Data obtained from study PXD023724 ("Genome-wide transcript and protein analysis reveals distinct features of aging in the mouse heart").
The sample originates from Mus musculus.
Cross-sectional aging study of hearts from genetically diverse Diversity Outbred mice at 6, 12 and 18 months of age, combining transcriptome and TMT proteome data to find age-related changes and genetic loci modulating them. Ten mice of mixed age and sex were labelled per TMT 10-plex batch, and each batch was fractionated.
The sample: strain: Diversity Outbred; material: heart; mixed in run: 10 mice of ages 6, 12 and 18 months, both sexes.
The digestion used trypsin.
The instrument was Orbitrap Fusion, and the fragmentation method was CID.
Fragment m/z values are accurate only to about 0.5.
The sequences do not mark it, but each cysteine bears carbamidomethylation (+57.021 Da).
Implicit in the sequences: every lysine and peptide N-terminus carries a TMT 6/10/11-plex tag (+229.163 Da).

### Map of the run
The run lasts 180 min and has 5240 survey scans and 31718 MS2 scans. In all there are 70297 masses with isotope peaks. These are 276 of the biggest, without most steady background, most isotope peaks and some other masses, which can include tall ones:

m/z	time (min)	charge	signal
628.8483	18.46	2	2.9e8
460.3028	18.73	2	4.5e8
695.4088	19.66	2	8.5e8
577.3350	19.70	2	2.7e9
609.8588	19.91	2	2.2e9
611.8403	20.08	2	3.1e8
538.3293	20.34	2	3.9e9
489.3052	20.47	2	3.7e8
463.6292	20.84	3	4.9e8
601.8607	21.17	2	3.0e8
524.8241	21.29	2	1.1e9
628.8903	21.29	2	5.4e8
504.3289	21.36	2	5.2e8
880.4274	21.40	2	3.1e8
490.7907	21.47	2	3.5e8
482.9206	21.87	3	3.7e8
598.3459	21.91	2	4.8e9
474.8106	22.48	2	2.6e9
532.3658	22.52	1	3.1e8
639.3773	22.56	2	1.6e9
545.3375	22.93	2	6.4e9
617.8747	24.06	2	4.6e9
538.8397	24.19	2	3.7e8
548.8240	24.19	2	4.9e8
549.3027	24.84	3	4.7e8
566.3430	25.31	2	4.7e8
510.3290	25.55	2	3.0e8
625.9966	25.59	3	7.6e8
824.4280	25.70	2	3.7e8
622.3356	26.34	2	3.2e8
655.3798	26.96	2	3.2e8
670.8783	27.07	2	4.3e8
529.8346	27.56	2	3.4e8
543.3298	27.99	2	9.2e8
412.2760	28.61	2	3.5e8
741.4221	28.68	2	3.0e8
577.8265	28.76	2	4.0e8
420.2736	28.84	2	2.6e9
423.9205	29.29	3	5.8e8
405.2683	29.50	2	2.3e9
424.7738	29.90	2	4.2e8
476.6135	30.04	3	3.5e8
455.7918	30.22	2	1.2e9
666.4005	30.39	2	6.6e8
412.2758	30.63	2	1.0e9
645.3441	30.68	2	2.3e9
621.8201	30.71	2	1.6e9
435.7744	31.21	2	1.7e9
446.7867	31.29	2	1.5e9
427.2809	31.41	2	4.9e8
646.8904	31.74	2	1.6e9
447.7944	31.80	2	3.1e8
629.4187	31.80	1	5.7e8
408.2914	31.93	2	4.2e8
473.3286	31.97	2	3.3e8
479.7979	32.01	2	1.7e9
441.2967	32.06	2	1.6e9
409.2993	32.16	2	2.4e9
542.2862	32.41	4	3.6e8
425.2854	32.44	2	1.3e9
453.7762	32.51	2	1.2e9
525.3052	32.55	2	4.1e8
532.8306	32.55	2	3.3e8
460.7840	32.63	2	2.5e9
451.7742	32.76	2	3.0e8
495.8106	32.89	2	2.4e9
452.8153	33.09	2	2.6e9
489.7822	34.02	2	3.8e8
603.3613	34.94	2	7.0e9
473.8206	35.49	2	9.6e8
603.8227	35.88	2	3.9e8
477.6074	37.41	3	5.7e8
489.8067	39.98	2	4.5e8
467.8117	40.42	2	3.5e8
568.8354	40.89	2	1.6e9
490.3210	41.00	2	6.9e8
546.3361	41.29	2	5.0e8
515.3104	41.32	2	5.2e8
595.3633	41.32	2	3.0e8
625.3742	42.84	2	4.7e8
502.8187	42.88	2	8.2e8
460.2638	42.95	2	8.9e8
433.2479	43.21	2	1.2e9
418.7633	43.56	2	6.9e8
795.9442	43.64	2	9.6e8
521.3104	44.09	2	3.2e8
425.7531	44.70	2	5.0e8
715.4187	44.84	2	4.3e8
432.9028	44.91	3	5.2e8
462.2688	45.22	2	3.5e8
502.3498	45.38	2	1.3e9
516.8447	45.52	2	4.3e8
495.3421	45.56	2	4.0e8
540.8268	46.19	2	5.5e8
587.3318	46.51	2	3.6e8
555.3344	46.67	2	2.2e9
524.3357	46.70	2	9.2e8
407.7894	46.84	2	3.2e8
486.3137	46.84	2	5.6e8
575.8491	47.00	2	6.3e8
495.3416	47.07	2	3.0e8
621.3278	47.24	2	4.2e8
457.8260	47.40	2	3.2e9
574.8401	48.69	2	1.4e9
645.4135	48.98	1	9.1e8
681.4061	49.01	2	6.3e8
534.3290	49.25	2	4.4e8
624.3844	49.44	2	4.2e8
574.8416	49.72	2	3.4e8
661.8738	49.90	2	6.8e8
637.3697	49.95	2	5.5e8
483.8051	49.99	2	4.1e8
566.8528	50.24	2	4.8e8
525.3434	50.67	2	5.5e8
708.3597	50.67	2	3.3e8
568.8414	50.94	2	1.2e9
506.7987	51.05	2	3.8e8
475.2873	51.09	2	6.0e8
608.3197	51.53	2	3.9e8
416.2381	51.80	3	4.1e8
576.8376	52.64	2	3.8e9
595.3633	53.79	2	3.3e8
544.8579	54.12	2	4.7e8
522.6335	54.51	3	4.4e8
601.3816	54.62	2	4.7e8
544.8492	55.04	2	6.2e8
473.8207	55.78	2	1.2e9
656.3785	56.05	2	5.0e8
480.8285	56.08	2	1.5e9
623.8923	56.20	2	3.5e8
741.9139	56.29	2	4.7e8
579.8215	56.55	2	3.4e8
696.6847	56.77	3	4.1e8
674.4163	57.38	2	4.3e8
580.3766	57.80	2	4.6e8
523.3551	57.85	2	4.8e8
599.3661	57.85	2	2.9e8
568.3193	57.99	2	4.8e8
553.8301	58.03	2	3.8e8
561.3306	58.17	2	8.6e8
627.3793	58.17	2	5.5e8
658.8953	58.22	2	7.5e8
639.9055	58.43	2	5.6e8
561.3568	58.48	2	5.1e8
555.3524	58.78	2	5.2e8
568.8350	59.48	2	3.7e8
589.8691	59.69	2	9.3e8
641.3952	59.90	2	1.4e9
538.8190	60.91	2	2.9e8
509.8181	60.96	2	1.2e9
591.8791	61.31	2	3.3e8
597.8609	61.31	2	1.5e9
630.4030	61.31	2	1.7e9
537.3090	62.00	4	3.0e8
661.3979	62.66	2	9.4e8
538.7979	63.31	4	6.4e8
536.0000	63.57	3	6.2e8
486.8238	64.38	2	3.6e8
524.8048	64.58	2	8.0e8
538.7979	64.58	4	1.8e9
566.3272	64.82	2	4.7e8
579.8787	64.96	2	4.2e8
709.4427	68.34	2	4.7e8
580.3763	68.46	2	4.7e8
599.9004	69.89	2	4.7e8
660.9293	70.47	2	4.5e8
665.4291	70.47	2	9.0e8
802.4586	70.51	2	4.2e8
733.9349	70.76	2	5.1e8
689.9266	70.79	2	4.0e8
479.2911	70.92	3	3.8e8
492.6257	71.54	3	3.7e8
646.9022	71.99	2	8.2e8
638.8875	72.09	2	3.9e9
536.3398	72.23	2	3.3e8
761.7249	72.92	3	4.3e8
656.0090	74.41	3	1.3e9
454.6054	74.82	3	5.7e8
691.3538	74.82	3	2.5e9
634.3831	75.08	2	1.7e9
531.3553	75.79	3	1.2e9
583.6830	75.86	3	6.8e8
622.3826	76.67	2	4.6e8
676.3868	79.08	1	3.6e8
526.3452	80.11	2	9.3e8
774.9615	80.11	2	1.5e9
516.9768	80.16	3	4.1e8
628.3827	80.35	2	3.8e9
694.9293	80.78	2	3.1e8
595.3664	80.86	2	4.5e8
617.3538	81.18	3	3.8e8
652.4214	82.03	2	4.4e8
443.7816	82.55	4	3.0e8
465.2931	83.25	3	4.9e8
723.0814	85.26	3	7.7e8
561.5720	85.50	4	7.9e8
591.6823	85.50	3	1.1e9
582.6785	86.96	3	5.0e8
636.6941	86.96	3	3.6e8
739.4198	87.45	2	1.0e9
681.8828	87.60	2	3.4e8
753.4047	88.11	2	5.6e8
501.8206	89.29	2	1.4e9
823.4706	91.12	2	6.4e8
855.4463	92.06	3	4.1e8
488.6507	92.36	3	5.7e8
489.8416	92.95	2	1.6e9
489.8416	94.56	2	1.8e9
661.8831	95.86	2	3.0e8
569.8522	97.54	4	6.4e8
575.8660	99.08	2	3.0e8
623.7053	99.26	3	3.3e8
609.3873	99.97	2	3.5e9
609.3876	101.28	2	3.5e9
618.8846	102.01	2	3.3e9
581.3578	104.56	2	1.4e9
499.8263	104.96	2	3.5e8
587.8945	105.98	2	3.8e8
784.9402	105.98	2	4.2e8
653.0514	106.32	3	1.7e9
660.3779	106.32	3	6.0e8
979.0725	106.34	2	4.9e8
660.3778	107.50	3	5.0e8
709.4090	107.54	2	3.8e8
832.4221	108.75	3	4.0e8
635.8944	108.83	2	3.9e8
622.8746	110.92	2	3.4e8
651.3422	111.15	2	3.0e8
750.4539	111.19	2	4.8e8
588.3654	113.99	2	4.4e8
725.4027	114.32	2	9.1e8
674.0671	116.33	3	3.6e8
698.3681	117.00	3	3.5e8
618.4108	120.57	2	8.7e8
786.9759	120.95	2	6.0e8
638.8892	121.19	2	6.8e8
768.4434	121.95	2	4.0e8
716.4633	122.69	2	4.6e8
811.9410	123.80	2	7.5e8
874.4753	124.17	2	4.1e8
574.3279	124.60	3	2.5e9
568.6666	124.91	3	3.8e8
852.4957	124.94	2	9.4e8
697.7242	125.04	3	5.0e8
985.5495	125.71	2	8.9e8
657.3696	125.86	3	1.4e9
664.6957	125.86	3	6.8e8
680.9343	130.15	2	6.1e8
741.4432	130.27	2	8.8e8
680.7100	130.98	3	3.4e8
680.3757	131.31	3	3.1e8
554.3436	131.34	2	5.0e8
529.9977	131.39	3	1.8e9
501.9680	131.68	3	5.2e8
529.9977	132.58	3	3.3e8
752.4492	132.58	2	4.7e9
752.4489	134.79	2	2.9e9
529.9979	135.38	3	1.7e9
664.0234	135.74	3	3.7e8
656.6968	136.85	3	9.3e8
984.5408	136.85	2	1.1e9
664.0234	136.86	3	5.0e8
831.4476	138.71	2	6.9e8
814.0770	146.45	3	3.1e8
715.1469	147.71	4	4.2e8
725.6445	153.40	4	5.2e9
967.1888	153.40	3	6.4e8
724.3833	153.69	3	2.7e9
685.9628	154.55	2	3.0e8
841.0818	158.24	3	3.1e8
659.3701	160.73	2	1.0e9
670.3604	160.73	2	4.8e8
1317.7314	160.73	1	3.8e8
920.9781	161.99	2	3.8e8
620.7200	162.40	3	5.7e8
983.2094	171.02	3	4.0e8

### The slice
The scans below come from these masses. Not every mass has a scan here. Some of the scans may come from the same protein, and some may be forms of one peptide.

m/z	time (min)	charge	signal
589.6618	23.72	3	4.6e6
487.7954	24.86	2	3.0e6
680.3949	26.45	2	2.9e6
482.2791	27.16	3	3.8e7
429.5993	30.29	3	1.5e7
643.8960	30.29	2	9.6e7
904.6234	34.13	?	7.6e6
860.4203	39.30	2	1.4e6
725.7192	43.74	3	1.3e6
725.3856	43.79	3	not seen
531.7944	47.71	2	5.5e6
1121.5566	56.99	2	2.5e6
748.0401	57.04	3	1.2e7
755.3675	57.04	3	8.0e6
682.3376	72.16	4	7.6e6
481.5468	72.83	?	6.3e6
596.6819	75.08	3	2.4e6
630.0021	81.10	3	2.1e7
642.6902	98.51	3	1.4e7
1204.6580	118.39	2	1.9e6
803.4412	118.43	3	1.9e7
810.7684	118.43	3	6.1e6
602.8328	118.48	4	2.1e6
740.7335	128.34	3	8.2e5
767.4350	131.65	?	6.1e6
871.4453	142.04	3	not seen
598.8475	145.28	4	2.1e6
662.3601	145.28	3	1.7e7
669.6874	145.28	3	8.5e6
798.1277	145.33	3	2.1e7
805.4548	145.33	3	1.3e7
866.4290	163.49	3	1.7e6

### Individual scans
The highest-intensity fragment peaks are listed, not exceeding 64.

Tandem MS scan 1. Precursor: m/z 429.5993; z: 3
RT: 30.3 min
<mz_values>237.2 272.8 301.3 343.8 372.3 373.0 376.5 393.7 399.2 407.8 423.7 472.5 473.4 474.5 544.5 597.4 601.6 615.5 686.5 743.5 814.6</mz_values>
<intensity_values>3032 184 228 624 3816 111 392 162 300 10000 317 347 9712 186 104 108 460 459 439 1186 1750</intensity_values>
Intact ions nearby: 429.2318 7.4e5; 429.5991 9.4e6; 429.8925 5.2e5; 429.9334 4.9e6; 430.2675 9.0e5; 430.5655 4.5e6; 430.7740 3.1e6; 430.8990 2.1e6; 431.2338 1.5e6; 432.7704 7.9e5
Assignments: 376.5 y_1; 473.4 y_2; 237.2 y_2++; 544.5 y_3; 601.6 y_4; 301.3 y_4++; 472.5 y_8++; 615.5 b_4; 686.5 b_5; 343.8 b_5++; 743.5 b_6; 372.3 b_6++; 814.6 b_7; 407.8 b_7++; 423.7 precursor-H2O+++
Top candidate: NASLAGAPK
Confidence in the match: very high, 99%
Protein: [Pyruvate dehydrogenase (acetyl-transferring)] kinase isozyme 2, mitochondrial (Pdk2, Q9JK42)

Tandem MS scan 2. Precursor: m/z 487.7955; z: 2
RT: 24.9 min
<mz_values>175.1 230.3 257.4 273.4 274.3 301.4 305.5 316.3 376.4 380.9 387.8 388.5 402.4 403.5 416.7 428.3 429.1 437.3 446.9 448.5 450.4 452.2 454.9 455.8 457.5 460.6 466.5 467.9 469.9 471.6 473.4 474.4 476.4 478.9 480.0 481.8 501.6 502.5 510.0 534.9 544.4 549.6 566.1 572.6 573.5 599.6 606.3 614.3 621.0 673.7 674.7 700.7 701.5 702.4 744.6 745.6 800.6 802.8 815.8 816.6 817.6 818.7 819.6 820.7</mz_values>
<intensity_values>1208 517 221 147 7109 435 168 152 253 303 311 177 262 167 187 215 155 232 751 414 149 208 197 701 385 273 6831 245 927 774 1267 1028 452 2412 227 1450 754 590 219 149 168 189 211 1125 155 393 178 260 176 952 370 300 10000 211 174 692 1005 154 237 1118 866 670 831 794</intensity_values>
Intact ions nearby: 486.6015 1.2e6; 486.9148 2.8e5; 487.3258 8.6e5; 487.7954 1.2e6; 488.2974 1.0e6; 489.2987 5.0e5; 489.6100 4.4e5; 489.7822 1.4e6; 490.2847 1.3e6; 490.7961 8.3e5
Assignments: 175.1 y_1; 274.3 y_2; 501.6 b_3; 572.6 b_4; 701.5 b_5; 800.6 b_6; 257.4 y_2-NH3; 457.5 y_4-NH3; 473.4 a_3; 478.9 precursor-H2O++; 573.5 b_4 isotope; 702.4 b_5 isotope
Top candidate: GTLAEVR
Confidence in the match: high, 85%
Could also be: other, very low, 15%
Protein: N-lysine methyltransferase SMYD2 (Smyd2, Q8R5A0)

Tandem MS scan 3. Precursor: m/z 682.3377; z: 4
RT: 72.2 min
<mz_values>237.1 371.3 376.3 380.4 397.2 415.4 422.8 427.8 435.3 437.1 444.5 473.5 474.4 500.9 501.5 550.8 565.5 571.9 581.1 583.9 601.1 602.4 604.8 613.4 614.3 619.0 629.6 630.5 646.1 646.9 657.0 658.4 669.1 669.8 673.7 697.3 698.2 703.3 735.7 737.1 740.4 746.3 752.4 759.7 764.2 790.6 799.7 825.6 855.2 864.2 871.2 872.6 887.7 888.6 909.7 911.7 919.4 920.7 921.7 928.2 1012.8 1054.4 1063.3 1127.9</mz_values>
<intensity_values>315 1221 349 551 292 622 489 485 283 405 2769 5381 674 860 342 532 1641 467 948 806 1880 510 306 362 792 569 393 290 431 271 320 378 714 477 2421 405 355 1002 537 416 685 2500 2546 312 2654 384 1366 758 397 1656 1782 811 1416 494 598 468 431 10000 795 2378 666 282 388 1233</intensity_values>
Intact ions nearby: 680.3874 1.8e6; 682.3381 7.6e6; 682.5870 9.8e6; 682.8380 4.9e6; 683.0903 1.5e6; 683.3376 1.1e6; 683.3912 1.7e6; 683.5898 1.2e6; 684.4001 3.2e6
Assignments: 376.3 y_1; 473.5 y_2; 602.4 y_3; 703.3 y_4; 887.7 y_6; 444.5 y_6++; 735.7 y_10++; 764.2 y_11++; 799.7 y_12++; 864.2 y_13++; 928.2 y_14++; 658.4 b_3; 759.7 b_4; 872.6 b_5; 500.9 b_6++; 565.5 b_7++; 601.1 b_8++; 629.6 b_9++; 871.2 b_12++; 920.7 b_13++; 1012.8 b_15++; 1063.3 b_16++; 1127.9 b_17++; 474.4 y_2 isotope; 888.6 y_6 isotope
Top candidate: HYQTIQEAGDWCVPSTEPK with a sodium ion in place of a proton (+21.982 Da); the site is not settled
Confidence in the match: high, 90%
Protein: [Pyruvate dehydrogenase (acetyl-transferring)] kinase isozyme 2, mitochondrial (Pdk2, Q9JK42)

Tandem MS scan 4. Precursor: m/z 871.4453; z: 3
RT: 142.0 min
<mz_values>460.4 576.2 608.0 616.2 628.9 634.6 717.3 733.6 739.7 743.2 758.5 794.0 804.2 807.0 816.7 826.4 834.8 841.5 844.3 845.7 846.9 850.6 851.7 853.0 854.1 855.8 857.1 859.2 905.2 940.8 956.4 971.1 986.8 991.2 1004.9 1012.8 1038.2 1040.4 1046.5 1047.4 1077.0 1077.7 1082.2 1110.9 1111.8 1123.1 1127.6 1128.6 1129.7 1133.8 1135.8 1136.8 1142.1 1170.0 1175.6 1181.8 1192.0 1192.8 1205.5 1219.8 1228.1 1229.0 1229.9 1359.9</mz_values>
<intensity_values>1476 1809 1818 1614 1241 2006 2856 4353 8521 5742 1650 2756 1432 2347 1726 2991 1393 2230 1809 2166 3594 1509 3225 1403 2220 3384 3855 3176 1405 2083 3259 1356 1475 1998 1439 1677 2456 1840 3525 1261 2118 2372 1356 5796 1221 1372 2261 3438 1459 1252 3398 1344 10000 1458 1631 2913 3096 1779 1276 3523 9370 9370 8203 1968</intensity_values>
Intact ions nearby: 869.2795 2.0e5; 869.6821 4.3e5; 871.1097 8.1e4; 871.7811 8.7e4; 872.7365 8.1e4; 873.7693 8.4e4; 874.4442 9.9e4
Assignments: -
Top candidate: no confident match

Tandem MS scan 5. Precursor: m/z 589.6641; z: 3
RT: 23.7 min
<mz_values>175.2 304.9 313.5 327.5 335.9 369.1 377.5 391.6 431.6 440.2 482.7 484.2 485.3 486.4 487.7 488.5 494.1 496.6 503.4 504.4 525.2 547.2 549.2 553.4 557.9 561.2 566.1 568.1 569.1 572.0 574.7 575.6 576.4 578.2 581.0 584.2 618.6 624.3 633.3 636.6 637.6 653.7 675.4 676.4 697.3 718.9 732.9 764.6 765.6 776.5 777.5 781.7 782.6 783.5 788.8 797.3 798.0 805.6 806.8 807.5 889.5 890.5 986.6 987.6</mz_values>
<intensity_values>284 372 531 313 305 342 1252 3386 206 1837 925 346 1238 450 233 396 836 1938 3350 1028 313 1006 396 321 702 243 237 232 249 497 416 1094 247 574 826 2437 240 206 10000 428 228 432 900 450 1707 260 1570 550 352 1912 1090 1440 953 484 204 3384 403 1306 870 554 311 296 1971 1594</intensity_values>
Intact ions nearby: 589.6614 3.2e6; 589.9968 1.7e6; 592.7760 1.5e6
Assignments: 175.2 y_1; 503.4 y_4; 675.4 y_6; 776.5 y_7; 889.5 y_8; 986.6 y_9; 494.1 y_9++; 557.9 y_10++; 781.7 b_5; 391.6 b_5++; 440.2 b_6++; 496.6 b_7++; 547.2 b_8++; 575.6 b_9++; 633.3 b_10++; 697.3 b_11++; 732.9 b_12++; 797.3 b_13++; 636.6 b_4-NH3; 764.6 b_5-NH3; 504.4 y_4 isotope; 637.6 b_4-NH3 isotope; 676.4 y_6 isotope; 765.6 b_5-NH3 isotope; 777.5 y_7 isotope
Top candidate: RAPVQPLTGDQAER
Confidence in the match: very high, 99%
Protein: Palladin (Palld, Q9ET54)

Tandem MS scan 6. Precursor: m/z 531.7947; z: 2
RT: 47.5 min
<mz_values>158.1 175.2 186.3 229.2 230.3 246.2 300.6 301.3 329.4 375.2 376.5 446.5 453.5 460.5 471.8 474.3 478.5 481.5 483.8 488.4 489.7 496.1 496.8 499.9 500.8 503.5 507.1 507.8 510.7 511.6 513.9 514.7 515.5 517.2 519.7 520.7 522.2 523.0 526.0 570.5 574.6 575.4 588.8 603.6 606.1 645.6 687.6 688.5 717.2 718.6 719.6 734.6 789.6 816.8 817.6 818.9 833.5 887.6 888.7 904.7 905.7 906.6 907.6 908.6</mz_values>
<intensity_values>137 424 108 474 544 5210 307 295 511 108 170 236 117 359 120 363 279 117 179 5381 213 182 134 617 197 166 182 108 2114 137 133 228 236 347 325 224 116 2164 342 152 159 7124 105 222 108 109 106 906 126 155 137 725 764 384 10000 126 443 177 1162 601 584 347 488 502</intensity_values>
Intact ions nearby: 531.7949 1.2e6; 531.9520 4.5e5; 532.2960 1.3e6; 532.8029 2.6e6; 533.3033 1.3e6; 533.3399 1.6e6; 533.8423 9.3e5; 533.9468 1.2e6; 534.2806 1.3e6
Assignments: 175.2 y_1; 246.2 y_2; 488.4 y_4; 734.6 y_6; 329.4 b_1; 460.5 b_2; 575.4 b_3; 688.5 b_4; 817.6 b_5; 888.7 b_6; 229.2 y_2-NH3; 301.3 a_1; 789.6 a_5; 523.0 precursor-H2O++
Top candidate: VMDLEAR
Confidence in the match: very high, 99%
Protein: NHL repeat-containing protein 2 (Nhlrc2, Q8BZW8)

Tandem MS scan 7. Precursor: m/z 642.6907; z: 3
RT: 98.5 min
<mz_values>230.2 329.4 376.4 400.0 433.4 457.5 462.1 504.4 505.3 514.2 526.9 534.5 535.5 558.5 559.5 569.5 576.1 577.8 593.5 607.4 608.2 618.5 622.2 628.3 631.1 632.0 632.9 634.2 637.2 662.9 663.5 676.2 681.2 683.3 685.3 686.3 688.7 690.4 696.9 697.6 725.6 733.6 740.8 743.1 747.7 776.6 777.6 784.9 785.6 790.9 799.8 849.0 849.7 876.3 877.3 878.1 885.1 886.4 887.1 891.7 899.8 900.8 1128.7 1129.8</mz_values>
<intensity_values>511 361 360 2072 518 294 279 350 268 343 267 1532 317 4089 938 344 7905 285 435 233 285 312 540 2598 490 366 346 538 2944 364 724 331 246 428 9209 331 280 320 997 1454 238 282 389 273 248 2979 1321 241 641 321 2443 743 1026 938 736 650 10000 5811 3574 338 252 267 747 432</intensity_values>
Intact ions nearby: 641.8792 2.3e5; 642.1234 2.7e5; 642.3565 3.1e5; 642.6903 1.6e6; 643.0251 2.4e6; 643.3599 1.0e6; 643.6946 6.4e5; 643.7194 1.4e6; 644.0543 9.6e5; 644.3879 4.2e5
Assignments: 376.4 y_1; 433.4 y_2; 534.5 y_3; 663.5 y_4; 776.6 y_5; 457.5 y_6++; 685.3 y_10++; 799.8 y_12++; 329.4 b_1; 558.5 b_3; 900.8 b_6; 576.1 b_8++; 696.9 b_10++; 637.2 precursor-H2O+++; 535.5 y_3 isotope; 559.5 b_3 isotope; 777.6 y_5 isotope
Top candidate: VNDTIQIDLETGK and a sodium ion in place of a proton (+21.982 Da), position not fixed by the fragments
Confidence in the match: high, 90%
Protein: Small ribosomal subunit protein eS4 (Rps4x, P62702)

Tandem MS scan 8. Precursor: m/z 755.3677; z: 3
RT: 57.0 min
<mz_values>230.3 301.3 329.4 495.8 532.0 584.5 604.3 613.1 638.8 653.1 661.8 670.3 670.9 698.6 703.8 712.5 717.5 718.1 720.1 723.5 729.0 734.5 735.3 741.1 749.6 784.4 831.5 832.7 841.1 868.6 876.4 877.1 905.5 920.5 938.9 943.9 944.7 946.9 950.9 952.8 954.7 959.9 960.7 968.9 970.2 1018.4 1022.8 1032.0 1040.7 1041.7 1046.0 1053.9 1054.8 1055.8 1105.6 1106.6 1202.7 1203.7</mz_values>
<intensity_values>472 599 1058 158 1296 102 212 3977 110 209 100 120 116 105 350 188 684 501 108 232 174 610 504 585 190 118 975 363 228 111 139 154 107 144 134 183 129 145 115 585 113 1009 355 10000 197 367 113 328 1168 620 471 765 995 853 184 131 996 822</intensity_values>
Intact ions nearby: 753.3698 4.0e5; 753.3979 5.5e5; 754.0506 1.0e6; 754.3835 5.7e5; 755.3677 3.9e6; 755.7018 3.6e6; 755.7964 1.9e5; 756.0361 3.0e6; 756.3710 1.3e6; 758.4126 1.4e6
Assignments: 734.5 y_6; 831.5 y_7; 1202.7 y_11; 841.1 y_17++; 968.9 y_20++; 329.4 b_1; 532.0 b_10++; 653.1 b_13++; 952.8 b_19++; 301.3 a_1; 959.9 y_20-H2O++ or y_20-NH3++; 832.7 y_7 isotope; 1203.7 y_11 isotope
Top candidate: VPSAGGGIGDGGQEPTTGNWR + a sodium ion in place of a proton (+21.982 Da) (site open)
Confidence in the match: high, 90%
Protein: Dynamin-1-like protein (Dnm1l, Q8K1M6)

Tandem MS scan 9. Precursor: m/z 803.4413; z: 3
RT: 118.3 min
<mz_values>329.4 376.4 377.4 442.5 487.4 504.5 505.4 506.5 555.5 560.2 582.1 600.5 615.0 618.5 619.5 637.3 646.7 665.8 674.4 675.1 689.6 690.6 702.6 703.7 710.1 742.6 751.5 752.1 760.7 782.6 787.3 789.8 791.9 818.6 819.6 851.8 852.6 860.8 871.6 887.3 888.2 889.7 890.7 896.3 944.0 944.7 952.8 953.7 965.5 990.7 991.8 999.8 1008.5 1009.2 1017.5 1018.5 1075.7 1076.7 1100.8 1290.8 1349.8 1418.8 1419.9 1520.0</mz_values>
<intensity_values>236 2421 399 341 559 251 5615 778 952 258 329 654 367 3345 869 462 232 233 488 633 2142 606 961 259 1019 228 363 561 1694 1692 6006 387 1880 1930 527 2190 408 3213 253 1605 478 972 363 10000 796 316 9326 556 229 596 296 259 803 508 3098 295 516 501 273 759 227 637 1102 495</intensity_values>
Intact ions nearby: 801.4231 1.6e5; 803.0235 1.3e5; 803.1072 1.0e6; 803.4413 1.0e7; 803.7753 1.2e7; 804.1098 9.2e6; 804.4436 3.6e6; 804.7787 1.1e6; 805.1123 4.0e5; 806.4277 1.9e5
Assignments: 376.4 y_1; 505.4 y_2; 618.5 y_3; 689.6 y_4; 818.6 y_5; 889.7 y_6; 990.7 y_7; 329.4 b_1; 442.5 b_2; 555.5 b_3; 702.6 b_4; 1075.7 b_8; 582.1 b_9++; 1290.8 b_10; 674.4 b_11++; 1418.8 b_12; 710.1 b_12++; 1520.0 b_13; 760.7 b_13++; 860.8 b_15++; 896.3 b_16++; 952.8 b_17++; 1017.5 b_18++; 487.4 y_2-H2O; 600.5 y_3-H2O; 871.6 y_6-H2O; 615.0 y_10-H2O++; 751.5 b_13-H2O++; 787.3 b_14-H2O++; 851.8 b_15-H2O++; 887.3 b_16-H2O++; 1008.5 b_18-H2O++ or b_18-NH3++; 377.4 y_1 isotope; 506.5 y_2 isotope; 619.5 y_3 isotope; 690.6 y_4 isotope; 703.7 b_4 isotope; 819.6 y_5 isotope; 890.7 y_6 isotope; 991.8 y_7 isotope
Top candidate: VLLFSDGNSQGATAEAIEK
Confidence in the match: very high, 99%
Protein: Collagen alpha-1(VI) chain (Col6a1, Q04857)

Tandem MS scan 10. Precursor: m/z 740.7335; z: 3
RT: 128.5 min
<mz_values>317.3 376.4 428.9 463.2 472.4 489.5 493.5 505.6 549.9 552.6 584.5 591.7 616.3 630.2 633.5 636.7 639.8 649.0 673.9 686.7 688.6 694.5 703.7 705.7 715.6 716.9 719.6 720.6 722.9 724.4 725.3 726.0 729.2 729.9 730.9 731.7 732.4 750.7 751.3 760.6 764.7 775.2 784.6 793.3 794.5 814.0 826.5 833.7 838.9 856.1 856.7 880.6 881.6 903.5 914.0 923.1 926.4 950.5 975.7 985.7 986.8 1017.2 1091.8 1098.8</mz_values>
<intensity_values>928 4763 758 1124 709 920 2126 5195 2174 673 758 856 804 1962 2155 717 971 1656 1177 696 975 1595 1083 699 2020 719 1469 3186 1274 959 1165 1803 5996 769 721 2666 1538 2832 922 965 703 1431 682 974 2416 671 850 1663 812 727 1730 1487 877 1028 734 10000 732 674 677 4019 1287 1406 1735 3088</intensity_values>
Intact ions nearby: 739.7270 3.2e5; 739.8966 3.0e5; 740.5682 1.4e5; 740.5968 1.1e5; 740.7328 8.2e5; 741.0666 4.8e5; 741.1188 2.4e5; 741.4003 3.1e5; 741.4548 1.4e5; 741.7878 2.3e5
Assignments: 376.4 y_1; 505.6 y_2; 633.5 y_3; 720.6 y_4; 833.7 y_5; 317.3 b_1; 856.7 b_6; 985.7 b_7; 493.5 b_7++; 1098.8 b_8; 549.9 b_8++; 630.2 b_9++; 694.5 b_10++; 751.3 b_11++; 794.5 b_12++; 923.1 b_14++; 715.6 a_5; 986.8 b_7 isotope
Top candidate: SPSELLEICELSQEK
Confidence in the match: very high, 99%
Protein: N-lysine methyltransferase SMYD2 (Smyd2, Q8R5A0)

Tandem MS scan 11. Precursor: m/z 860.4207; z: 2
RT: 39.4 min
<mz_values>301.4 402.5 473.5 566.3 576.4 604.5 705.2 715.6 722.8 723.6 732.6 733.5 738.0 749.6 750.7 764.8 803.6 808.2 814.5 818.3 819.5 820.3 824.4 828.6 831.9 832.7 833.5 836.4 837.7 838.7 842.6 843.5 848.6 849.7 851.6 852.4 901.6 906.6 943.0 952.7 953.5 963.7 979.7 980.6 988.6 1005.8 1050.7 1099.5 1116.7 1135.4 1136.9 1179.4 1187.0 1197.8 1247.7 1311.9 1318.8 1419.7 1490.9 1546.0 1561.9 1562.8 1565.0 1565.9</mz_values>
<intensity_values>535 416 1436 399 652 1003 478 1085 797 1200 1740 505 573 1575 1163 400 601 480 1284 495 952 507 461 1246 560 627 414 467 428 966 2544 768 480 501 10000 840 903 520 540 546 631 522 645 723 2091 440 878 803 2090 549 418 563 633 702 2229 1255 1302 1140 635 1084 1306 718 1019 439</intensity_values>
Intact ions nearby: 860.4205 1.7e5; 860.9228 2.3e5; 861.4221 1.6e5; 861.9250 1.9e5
Assignments: 814.5 y_7; 901.6 y_8; 988.6 y_9; 1116.7 y_10; 1247.7 y_11; 1318.8 y_12; 1419.7 y_13; 301.4 b_1; 402.5 b_2; 473.5 b_3; 604.5 b_4; 732.6 b_5; 819.5 b_6; 906.6 b_7; 963.7 b_8; 1050.7 b_9; 1197.8 b_10; 1311.9 b_11; 1546.0 b_13; 715.6 b_5-NH3; 576.4 a_4; 851.6 precursor-H2O++; 733.5 b_5 isotope
Top candidate: ATAMQSSGSFNYAR
Confidence in the match: very high, 99%
Protein: Palladin (Palld, Q9ET54)

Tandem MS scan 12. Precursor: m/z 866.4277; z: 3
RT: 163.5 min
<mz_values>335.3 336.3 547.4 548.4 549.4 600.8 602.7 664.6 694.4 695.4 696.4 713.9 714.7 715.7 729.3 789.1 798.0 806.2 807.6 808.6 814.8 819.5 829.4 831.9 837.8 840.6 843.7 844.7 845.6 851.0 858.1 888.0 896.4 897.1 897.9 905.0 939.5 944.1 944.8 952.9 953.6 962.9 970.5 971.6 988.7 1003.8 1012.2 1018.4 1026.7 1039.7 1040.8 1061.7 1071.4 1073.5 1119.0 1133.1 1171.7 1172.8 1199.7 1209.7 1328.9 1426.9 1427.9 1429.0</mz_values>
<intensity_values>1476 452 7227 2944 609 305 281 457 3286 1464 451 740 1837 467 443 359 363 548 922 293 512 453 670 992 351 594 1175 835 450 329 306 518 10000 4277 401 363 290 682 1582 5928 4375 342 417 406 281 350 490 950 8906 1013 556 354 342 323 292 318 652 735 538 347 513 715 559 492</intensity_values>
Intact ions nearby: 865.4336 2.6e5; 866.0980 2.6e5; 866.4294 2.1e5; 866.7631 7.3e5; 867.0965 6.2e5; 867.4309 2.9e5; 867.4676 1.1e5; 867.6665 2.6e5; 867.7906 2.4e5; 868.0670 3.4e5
Assignments: 335.3 y_2; 547.4 y_4; 694.4 y_5; 807.6 y_6; 970.5 y_7; 1171.7 y_9; 843.7 b_6; 1039.7 b_8; 1199.7 b_9; 664.6 b_10++; 1426.9 b_11; 896.4 b_14++; 952.9 b_15++; 953.6 y_7-NH3; 548.4 y_4 isotope; 695.4 y_5 isotope; 808.6 y_6 isotope; 1040.8 b_8 isotope; 1427.9 b_11 isotope
Top candidate: SLGIENPVCQVSNYLFPDCR
Confidence in the match: very high, 99%
Protein: Malonyl-CoA-acyl carrier protein transacylase, mitochondrial (Mcat, Q8R3F5)

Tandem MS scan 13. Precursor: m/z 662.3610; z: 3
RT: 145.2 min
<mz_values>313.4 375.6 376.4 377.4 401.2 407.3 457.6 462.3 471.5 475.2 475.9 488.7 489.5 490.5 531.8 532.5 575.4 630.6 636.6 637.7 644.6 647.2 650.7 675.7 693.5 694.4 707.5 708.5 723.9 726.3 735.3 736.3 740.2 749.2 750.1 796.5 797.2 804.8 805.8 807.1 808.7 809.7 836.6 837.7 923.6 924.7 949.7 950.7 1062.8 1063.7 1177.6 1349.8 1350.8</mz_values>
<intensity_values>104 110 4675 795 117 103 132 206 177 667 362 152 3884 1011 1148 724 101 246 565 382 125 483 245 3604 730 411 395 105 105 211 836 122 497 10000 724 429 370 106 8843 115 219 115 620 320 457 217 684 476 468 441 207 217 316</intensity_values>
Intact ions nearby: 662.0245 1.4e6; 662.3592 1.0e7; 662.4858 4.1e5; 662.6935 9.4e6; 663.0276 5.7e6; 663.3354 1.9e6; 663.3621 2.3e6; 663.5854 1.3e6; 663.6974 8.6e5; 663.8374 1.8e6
Assignments: 376.4 y_1; 489.5 y_2; 636.6 y_3; 693.5 y_4; 808.7 y_5; 923.6 y_6; 707.5 b_4; 836.6 b_5; 949.7 b_6; 1062.8 b_7; 531.8 b_7++; 1177.6 b_8; 749.2 b_11++; 805.8 b_12++; 675.7 y_10++ or b_10++; 377.4 y_1 isotope; 490.5 y_2 isotope; 694.4 y_4 isotope; 708.5 b_4 isotope; 809.7 y_5 isotope; 837.7 b_5 isotope; 924.7 y_6 isotope; 950.7 b_6 isotope
Top candidate: ENYAELLDDGFLK
Confidence in the match: very high, 99%
Protein: Collagen alpha-1(VI) chain (Col6a1, Q04857)

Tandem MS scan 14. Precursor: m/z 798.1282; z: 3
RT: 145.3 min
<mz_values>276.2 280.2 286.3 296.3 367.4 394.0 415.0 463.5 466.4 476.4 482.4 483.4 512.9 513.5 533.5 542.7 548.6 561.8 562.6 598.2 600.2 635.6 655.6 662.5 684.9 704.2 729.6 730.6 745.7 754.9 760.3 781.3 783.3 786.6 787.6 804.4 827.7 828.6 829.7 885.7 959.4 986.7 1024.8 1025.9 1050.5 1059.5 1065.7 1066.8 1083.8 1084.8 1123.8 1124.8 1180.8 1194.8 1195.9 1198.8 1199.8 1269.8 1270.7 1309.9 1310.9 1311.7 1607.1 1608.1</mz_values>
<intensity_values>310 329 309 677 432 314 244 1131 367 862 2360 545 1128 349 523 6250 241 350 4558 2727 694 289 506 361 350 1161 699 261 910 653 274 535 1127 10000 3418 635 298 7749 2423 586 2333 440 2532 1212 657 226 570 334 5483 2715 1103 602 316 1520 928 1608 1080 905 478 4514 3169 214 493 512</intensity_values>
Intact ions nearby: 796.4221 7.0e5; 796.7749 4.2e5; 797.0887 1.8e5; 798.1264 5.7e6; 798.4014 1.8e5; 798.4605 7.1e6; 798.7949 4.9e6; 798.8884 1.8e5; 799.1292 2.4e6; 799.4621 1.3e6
Assignments: 276.2 y_2; 476.4 y_4; 786.6 y_7; 394.0 y_7++; 885.7 y_8; 986.7 y_9; 1083.8 y_10; 542.7 y_10++; 1198.8 y_11; 600.2 y_11++; 1269.8 y_12; 635.6 y_12++; 684.9 y_13++; 783.3 y_15++; 729.6 b_5; 828.6 b_6; 463.5 b_7++; 1024.8 b_8; 512.9 b_8++; 1123.8 b_9; 562.6 b_9++; 1194.8 b_10; 598.2 b_10++; 1309.9 b_11; 655.6 b_11++; 704.2 b_12++; 1607.1 b_14; 959.4 b_17++; 1059.5 b_19++; 1065.7 y_10-H2O; 533.5 y_10-H2O++; 1180.8 y_11-H2O; 745.7 b_13-H2O++; 730.6 b_5 isotope; 787.6 y_7 isotope; 829.7 b_6 isotope; 1025.9 b_8 isotope; 1084.8 y_10 isotope; 1124.8 b_9 isotope; 1195.9 b_10 isotope; 1199.8 y_11 isotope; 1270.7 y_12 isotope; 1310.9 b_11 isotope; 1608.1 b_14 isotope
Top candidate: TLLGDVPVVADPTVPNVTVTR
Confidence in the match: very high, 99%
Protein: Rho GDP-dissociation inhibitor 2 (Arhgdib, Q61599)

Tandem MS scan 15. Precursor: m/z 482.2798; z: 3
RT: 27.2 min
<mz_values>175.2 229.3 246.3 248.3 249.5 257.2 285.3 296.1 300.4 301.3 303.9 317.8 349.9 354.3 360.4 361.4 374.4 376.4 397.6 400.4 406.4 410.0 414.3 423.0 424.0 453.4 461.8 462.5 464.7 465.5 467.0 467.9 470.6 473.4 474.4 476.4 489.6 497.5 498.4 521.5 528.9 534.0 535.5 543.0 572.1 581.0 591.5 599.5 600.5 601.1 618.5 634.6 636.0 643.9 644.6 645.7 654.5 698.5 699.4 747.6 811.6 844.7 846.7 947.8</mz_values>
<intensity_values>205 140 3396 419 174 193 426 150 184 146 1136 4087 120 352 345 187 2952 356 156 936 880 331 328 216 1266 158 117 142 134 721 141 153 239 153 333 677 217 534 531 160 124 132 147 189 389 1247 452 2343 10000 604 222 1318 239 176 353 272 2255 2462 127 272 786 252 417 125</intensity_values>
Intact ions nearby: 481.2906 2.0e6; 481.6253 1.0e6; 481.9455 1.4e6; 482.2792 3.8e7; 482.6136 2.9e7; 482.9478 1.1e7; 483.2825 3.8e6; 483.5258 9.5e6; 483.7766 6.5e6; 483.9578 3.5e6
Assignments: 175.2 y_1; 246.3 y_2; 599.5 y_5; 698.5 y_6; 811.6 y_7; 406.4 y_7++; 400.4 b_2; 497.5 b_3; 634.6 b_4; 317.8 b_4++; 747.6 b_5; 374.4 b_5++; 846.7 b_6; 424.0 b_6++; 947.8 b_7; 474.4 b_7++; 600.5 b_9++; 636.0 b_10++; 465.5 b_7-H2O++; 591.5 b_9-H2O++; 699.4 y_6 isotope
Top candidate: GIPHLVTHDAR
Confidence in the match: very high, 99%
Protein: Small ribosomal subunit protein eS4 (Rps4x, P62702)

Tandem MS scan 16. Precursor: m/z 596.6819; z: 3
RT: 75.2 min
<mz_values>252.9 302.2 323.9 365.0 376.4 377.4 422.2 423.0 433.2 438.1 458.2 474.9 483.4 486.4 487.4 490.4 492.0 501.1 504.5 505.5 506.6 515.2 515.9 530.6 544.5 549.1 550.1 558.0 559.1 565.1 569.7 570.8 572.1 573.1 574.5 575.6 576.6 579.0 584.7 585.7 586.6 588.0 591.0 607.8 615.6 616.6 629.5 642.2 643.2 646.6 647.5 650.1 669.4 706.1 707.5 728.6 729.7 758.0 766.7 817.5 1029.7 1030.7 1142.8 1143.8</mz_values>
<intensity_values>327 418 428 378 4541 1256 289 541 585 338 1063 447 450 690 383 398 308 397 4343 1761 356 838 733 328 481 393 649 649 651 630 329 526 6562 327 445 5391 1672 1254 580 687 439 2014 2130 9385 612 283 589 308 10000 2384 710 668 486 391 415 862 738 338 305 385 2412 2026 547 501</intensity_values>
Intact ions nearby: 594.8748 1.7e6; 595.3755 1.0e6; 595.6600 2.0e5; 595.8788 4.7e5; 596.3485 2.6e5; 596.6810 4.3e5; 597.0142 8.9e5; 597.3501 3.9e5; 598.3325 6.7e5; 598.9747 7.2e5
Assignments: 376.4 y_1; 504.5 y_2; 575.6 y_3; 646.6 y_4; 323.9 y_4++; 544.5 b_3; 615.6 b_4; 728.6 b_5; 458.2 b_7++; 1029.7 b_8; 515.2 b_8++; 1142.8 b_9; 572.1 b_9++; 607.8 b_10++; 643.2 b_11++; 629.5 y_4-NH3; 591.0 precursor-H2O+++; 377.4 y_1 isotope; 505.5 y_2 isotope; 576.6 y_3 isotope; 616.6 b_4 isotope; 647.5 y_4 isotope; 1143.8 b_9 isotope
Top candidate: NTVALDADIAAQK
Confidence in the match: very high, 99%
Protein: Very low-density lipoprotein receptor (Vldlr, P98156)

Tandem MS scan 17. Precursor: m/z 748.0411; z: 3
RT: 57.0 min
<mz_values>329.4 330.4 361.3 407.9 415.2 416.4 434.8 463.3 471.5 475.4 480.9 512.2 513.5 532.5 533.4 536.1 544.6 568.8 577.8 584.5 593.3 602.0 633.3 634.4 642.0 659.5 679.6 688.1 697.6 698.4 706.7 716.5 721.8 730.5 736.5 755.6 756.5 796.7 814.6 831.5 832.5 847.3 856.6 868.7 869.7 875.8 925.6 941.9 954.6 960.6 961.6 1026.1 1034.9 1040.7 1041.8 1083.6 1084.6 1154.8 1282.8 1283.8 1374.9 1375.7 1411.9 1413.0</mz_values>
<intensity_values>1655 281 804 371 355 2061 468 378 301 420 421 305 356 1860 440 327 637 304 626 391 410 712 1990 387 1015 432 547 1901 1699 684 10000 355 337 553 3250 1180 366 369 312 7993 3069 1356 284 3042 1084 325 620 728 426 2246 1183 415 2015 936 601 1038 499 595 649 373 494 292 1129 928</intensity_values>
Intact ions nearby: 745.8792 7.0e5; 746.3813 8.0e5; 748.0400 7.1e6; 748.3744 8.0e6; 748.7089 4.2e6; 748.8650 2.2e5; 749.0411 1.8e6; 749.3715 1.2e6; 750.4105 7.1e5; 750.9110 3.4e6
Compared with scan 8, this peptide measures about 21.98 Da lighter. Shared peaks include scan 8's b_1 and y_7. Shifted by that mass, divided by the ion's charge: scan 8's b_13++ to 642.0.
Assignments: 361.3 y_2; 475.4 y_3; 532.5 y_4; 831.5 y_7; 416.4 y_7++; 960.6 y_8; 480.9 y_8++; 602.0 y_11++; 659.5 y_12++; 688.1 y_13++; 329.4 b_1; 513.5 b_3; 584.5 b_4; 755.6 b_7; 868.7 b_8; 925.6 b_9; 1040.7 b_10; 1154.8 b_12; 1282.8 b_13; 642.0 b_13++; 1411.9 b_14; 706.7 b_14++; 1034.9 b_20++; 716.5 y_6-H2O; 697.6 b_14-H2O++; 847.3 b_17-H2O++; 533.4 y_4 isotope; 756.5 b_7 isotope; 832.5 y_7 isotope; 869.7 b_8 isotope; 961.6 y_8 isotope; 1041.8 b_10 isotope; 1283.8 b_13 isotope; 1413.0 b_14 isotope
Top candidate: VPSAGGGIGDGGQEPTTGNWR
Confidence in the match: very high, 99%
Protein: Dynamin-1-like protein (Dnm1l, Q8K1M6)

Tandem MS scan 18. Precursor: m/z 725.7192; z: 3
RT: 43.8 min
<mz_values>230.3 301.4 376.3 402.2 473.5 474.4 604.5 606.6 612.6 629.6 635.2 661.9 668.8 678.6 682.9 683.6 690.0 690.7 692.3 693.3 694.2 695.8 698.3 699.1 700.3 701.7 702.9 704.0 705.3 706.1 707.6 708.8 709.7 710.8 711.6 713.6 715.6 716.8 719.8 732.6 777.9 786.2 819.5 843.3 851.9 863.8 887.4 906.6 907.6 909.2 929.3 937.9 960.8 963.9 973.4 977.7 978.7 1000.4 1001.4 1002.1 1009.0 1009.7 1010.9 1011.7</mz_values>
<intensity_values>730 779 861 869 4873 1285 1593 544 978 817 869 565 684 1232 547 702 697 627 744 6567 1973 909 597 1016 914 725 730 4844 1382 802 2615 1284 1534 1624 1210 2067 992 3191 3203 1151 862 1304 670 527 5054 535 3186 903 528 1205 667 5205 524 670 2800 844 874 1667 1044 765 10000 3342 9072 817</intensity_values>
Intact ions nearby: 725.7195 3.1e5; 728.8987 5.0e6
Assignments: 376.3 y_1; 629.6 y_3; 863.8 y_5; 977.7 y_6; 606.6 y_8++; 635.2 y_9++; 678.6 y_10++; 786.2 y_12++; 887.4 y_14++; 937.9 y_15++; 301.4 b_1; 402.2 b_2; 604.5 b_4; 732.6 b_5; 819.5 b_6; 906.6 b_7; 612.6 y_3-NH3; 683.6 y_4-NH3; 960.8 y_6-NH3; 473.5 y_2 or b_3; 851.9 y_13++ or b_14++; 719.8 precursor-H2O+++; 907.6 b_7 isotope
Top candidate: ATAMQSSGSFNYARPK with an M+1 precursor
Confidence in the match: high, 90%
Could also be: ATAMQSSGSFN[Deamidated]YARPK, very low, 5%
Protein: Palladin (Palld, Q9ET54)

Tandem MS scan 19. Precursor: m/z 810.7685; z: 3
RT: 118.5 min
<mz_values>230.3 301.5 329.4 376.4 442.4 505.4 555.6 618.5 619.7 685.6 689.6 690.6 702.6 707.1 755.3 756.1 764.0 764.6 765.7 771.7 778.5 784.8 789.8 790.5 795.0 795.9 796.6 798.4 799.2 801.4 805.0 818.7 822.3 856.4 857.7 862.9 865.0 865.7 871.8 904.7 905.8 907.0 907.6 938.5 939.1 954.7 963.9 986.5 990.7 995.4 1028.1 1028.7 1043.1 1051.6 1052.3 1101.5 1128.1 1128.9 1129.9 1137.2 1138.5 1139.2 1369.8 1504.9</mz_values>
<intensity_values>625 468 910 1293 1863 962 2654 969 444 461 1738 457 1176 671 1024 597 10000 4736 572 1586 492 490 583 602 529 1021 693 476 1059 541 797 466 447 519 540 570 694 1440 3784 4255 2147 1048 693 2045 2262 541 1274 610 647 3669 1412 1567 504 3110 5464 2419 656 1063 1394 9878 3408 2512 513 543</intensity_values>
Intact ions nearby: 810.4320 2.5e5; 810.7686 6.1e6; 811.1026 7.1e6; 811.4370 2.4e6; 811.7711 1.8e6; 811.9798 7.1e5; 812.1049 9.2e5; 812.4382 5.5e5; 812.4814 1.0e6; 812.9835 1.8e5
Assignments: -
Top candidate: none found

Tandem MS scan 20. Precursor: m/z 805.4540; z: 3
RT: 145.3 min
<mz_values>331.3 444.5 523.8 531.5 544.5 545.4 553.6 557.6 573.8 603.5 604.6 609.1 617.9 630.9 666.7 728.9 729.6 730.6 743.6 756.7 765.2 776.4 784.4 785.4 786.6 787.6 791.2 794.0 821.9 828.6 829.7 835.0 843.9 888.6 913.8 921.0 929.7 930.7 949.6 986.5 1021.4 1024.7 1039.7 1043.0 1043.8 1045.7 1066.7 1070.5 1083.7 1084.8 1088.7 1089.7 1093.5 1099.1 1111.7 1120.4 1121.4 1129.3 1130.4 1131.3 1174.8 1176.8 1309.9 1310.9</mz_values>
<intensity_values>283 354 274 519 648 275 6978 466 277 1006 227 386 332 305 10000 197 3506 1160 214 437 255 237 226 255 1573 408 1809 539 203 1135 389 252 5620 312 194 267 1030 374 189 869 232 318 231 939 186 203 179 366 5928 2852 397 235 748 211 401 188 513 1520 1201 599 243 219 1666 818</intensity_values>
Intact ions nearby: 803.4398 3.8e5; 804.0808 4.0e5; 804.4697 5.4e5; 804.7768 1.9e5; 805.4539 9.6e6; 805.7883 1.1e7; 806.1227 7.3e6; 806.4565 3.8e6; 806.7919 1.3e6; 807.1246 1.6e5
Assignments: 786.6 y_7; 1083.7 y_10; 794.0 y_15++; 843.9 y_16++; 929.7 y_18++; 1043.0 y_20++; 331.3 b_1; 444.5 b_2; 557.6 b_3; 729.6 b_5; 828.6 b_6; 1024.7 b_8; 666.7 b_11++; 756.7 b_13-H2O++; 1111.7 b_20-H2O++; 986.5 y_19++ or y_9; 730.6 b_5 isotope; 787.6 y_7 isotope; 829.7 b_6 isotope; 1084.8 y_10 isotope
Top candidate: TLLGDVPVVADPTVPNVTVTR + a sodium ion in place of a proton (+21.982 Da) (site open)
Confidence in the match: low, 40%
Could also be: other, low, 60%
Protein: Rho GDP-dissociation inhibitor 2 (Arhgdib, Q61599), if the peptide is right

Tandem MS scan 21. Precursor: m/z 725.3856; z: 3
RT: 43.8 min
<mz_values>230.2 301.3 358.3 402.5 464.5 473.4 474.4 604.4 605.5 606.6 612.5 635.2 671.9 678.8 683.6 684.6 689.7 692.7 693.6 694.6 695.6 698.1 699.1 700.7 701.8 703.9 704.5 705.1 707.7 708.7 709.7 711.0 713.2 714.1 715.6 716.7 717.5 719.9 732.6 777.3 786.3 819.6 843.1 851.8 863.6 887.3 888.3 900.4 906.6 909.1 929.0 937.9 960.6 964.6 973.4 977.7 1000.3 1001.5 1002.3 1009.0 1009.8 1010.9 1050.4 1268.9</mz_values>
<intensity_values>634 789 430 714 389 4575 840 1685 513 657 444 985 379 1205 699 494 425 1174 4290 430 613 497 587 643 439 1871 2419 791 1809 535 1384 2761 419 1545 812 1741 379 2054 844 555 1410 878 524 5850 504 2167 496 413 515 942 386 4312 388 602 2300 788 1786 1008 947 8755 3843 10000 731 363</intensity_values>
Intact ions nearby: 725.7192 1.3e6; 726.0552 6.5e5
Against scan 11, the neutral mass is about 454.31 Da heavier. Recurring here: that scan's b_1, b_2, b_4, b_5, b_6, b_7 and b_9. Moved by the same mass: scan 11's y_7 to 1268.9 (y_9 here).
Assignments: 863.6 y_5; 977.7 y_6; 606.6 y_8++; 1268.9 y_9; 635.2 y_9++; 678.8 y_10++; 786.3 y_12++; 887.3 y_14++; 937.9 y_15++; 301.3 b_1; 402.5 b_2; 604.4 b_4; 732.6 b_5; 819.6 b_6; 906.6 b_7; 1050.4 b_9; 358.3 y_1-H2O; 612.5 y_3-NH3; 960.6 y_6-NH3; 704.5 a_5; 473.4 y_2 or b_3; 851.8 y_13++ or b_14++; 719.9 precursor-H2O+++; 605.5 b_4 isotope
Top candidate: ATAMQSSGSFNYARPK
Confidence in the match: very high, 99%
Protein: Palladin (Palld, Q9ET54)

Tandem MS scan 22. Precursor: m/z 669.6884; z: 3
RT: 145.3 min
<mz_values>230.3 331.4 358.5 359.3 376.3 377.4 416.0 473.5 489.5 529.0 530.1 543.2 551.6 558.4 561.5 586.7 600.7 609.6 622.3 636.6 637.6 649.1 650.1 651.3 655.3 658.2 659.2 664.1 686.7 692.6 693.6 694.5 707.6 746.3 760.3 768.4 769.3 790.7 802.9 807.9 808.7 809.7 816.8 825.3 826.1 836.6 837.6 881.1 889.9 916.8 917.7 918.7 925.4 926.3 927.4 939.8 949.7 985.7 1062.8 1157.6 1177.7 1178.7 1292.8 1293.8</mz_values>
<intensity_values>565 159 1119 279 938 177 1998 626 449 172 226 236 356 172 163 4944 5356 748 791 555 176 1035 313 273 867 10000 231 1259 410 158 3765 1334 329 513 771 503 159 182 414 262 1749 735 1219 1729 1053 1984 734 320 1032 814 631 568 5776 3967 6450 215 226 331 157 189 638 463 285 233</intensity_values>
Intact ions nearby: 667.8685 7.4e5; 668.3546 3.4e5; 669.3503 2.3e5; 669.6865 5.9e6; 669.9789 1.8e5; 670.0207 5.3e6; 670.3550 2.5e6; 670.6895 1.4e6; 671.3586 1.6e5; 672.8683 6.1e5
Assignments: -
Top candidate: no confident match

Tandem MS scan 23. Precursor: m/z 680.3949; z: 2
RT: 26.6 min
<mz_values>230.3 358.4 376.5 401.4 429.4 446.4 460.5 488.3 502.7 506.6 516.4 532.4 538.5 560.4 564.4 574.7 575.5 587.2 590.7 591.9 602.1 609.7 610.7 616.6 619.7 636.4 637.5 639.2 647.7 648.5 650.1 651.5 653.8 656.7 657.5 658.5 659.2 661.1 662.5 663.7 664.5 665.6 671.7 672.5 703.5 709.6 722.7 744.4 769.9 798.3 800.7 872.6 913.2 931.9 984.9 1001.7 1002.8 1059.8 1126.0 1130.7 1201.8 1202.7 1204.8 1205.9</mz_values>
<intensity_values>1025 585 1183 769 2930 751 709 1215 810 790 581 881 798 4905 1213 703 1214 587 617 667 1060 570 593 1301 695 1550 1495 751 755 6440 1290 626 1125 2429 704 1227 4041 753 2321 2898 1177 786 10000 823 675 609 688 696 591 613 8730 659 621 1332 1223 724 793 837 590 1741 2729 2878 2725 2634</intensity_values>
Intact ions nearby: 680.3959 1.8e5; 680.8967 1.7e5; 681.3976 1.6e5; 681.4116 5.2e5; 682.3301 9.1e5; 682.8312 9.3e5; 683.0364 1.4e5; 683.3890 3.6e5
Assignments: 376.5 y_1; 575.5 y_3; 703.5 y_4; 800.7 y_5; 1002.8 y_7; 1059.8 y_8; 429.4 b_3; 560.4 b_4; 657.5 b_5; 401.4 a_3; 671.7 precursor-H2O++
Top candidate: AGAMPQAQK
Confidence in the match: very high, 99%
Protein: Palladin (Palld, Q9ET54)

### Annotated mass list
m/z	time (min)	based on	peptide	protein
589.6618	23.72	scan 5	RAPVQPLTGDQAER	Palld
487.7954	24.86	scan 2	GTLAEVR	Smyd2
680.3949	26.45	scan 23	AGAMPQAQK	Palld
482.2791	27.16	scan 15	GIPHLVTHDAR	Rps4x
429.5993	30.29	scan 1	NASLAGAPK	Pdk2
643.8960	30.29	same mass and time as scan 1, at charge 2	NASLAGAPK	Pdk2
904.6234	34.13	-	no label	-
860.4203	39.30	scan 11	ATAMQSSGSFNYAR	Palld
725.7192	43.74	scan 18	ATAMQSSGSFNYARPK with an M+1 precursor	Palld
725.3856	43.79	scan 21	ATAMQSSGSFNYARPK	Palld
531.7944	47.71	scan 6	VMDLEAR	Nhlrc2
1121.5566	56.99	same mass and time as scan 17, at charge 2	VPSAGGGIGDGGQEPTTGNWR	Dnm1l
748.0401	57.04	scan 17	VPSAGGGIGDGGQEPTTGNWR	Dnm1l
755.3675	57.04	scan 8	VPSAGGGIGDGGQEPTTGNWR with a sodium ion in place of a proton (+21.982 Da); the site is not settled	Dnm1l
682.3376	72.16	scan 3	HYQTIQEAGDWCVPSTEPK plus a sodium ion in place of a proton (+21.982 Da), site not determined	Pdk2
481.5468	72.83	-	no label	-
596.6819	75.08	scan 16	NTVALDADIAAQK	Vldlr
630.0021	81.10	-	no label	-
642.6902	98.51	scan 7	VNDTIQIDLETGK, carrying a sodium ion in place of a proton (+21.982 Da) at an undetermined site	Rps4x
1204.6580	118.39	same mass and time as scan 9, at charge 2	VLLFSDGNSQGATAEAIEK	Col6a1
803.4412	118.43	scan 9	VLLFSDGNSQGATAEAIEK	Col6a1
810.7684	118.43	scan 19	no label	-
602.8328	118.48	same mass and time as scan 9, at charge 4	VLLFSDGNSQGATAEAIEK	Col6a1
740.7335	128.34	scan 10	SPSELLEICELSQEK	Smyd2
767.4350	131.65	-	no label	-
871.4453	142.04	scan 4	no label	-
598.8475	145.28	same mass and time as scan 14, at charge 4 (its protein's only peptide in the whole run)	TLLGDVPVVADPTVPNVTVTR	Arhgdib (rests on one peptide)
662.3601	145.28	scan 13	ENYAELLDDGFLK	Col6a1
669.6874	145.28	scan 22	no label	-
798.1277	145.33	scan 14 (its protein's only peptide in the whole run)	TLLGDVPVVADPTVPNVTVTR	Arhgdib (rests on one peptide)
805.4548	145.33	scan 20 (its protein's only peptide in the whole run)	TLLGDVPVVADPTVPNVTVTR and a sodium ion in place of a proton (+21.982 Da), position not fixed by the fragments (only a guess)	Arhgdib, if the peptide is right (rests on one peptide)
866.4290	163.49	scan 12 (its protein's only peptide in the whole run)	SLGIENPVCQVSNYLFPDCR	Mcat (rests on one peptide)

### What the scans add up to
- Scans 1 and 3: 2 peptides of [Pyruvate dehydrogenase (acetyl-transferring)] kinase isozyme 2, mitochondrial (Pdk2, Q9JK42). These scans cover residues 10-18 and 381-399 of its 407 residues.
- Scans 2 and 10: 2 peptides of N-lysine methyltransferase SMYD2 (Smyd2, Q8R5A0). These scans cover residues 219-225 and 313-327 of its 433 residues.
- Scans 5, 11, 18, 21 and 23: 4 peptides of Palladin (Palld, Q9ET54). These scans cover residues 100-113, 387-395 and 736-751 of its 1408 residues.
- Scans 7 and 15: 2 peptides of Small ribosomal subunit protein eS4 (Rps4x, P62702). These scans cover residues 135-145 and 156-168 of its 263 residues.
- Scans 9 and 13: 2 peptides of Collagen alpha-1(VI) chain (Col6a1, Q04857). These scans cover residues 788-800 and 936-954 of its 1025 residues.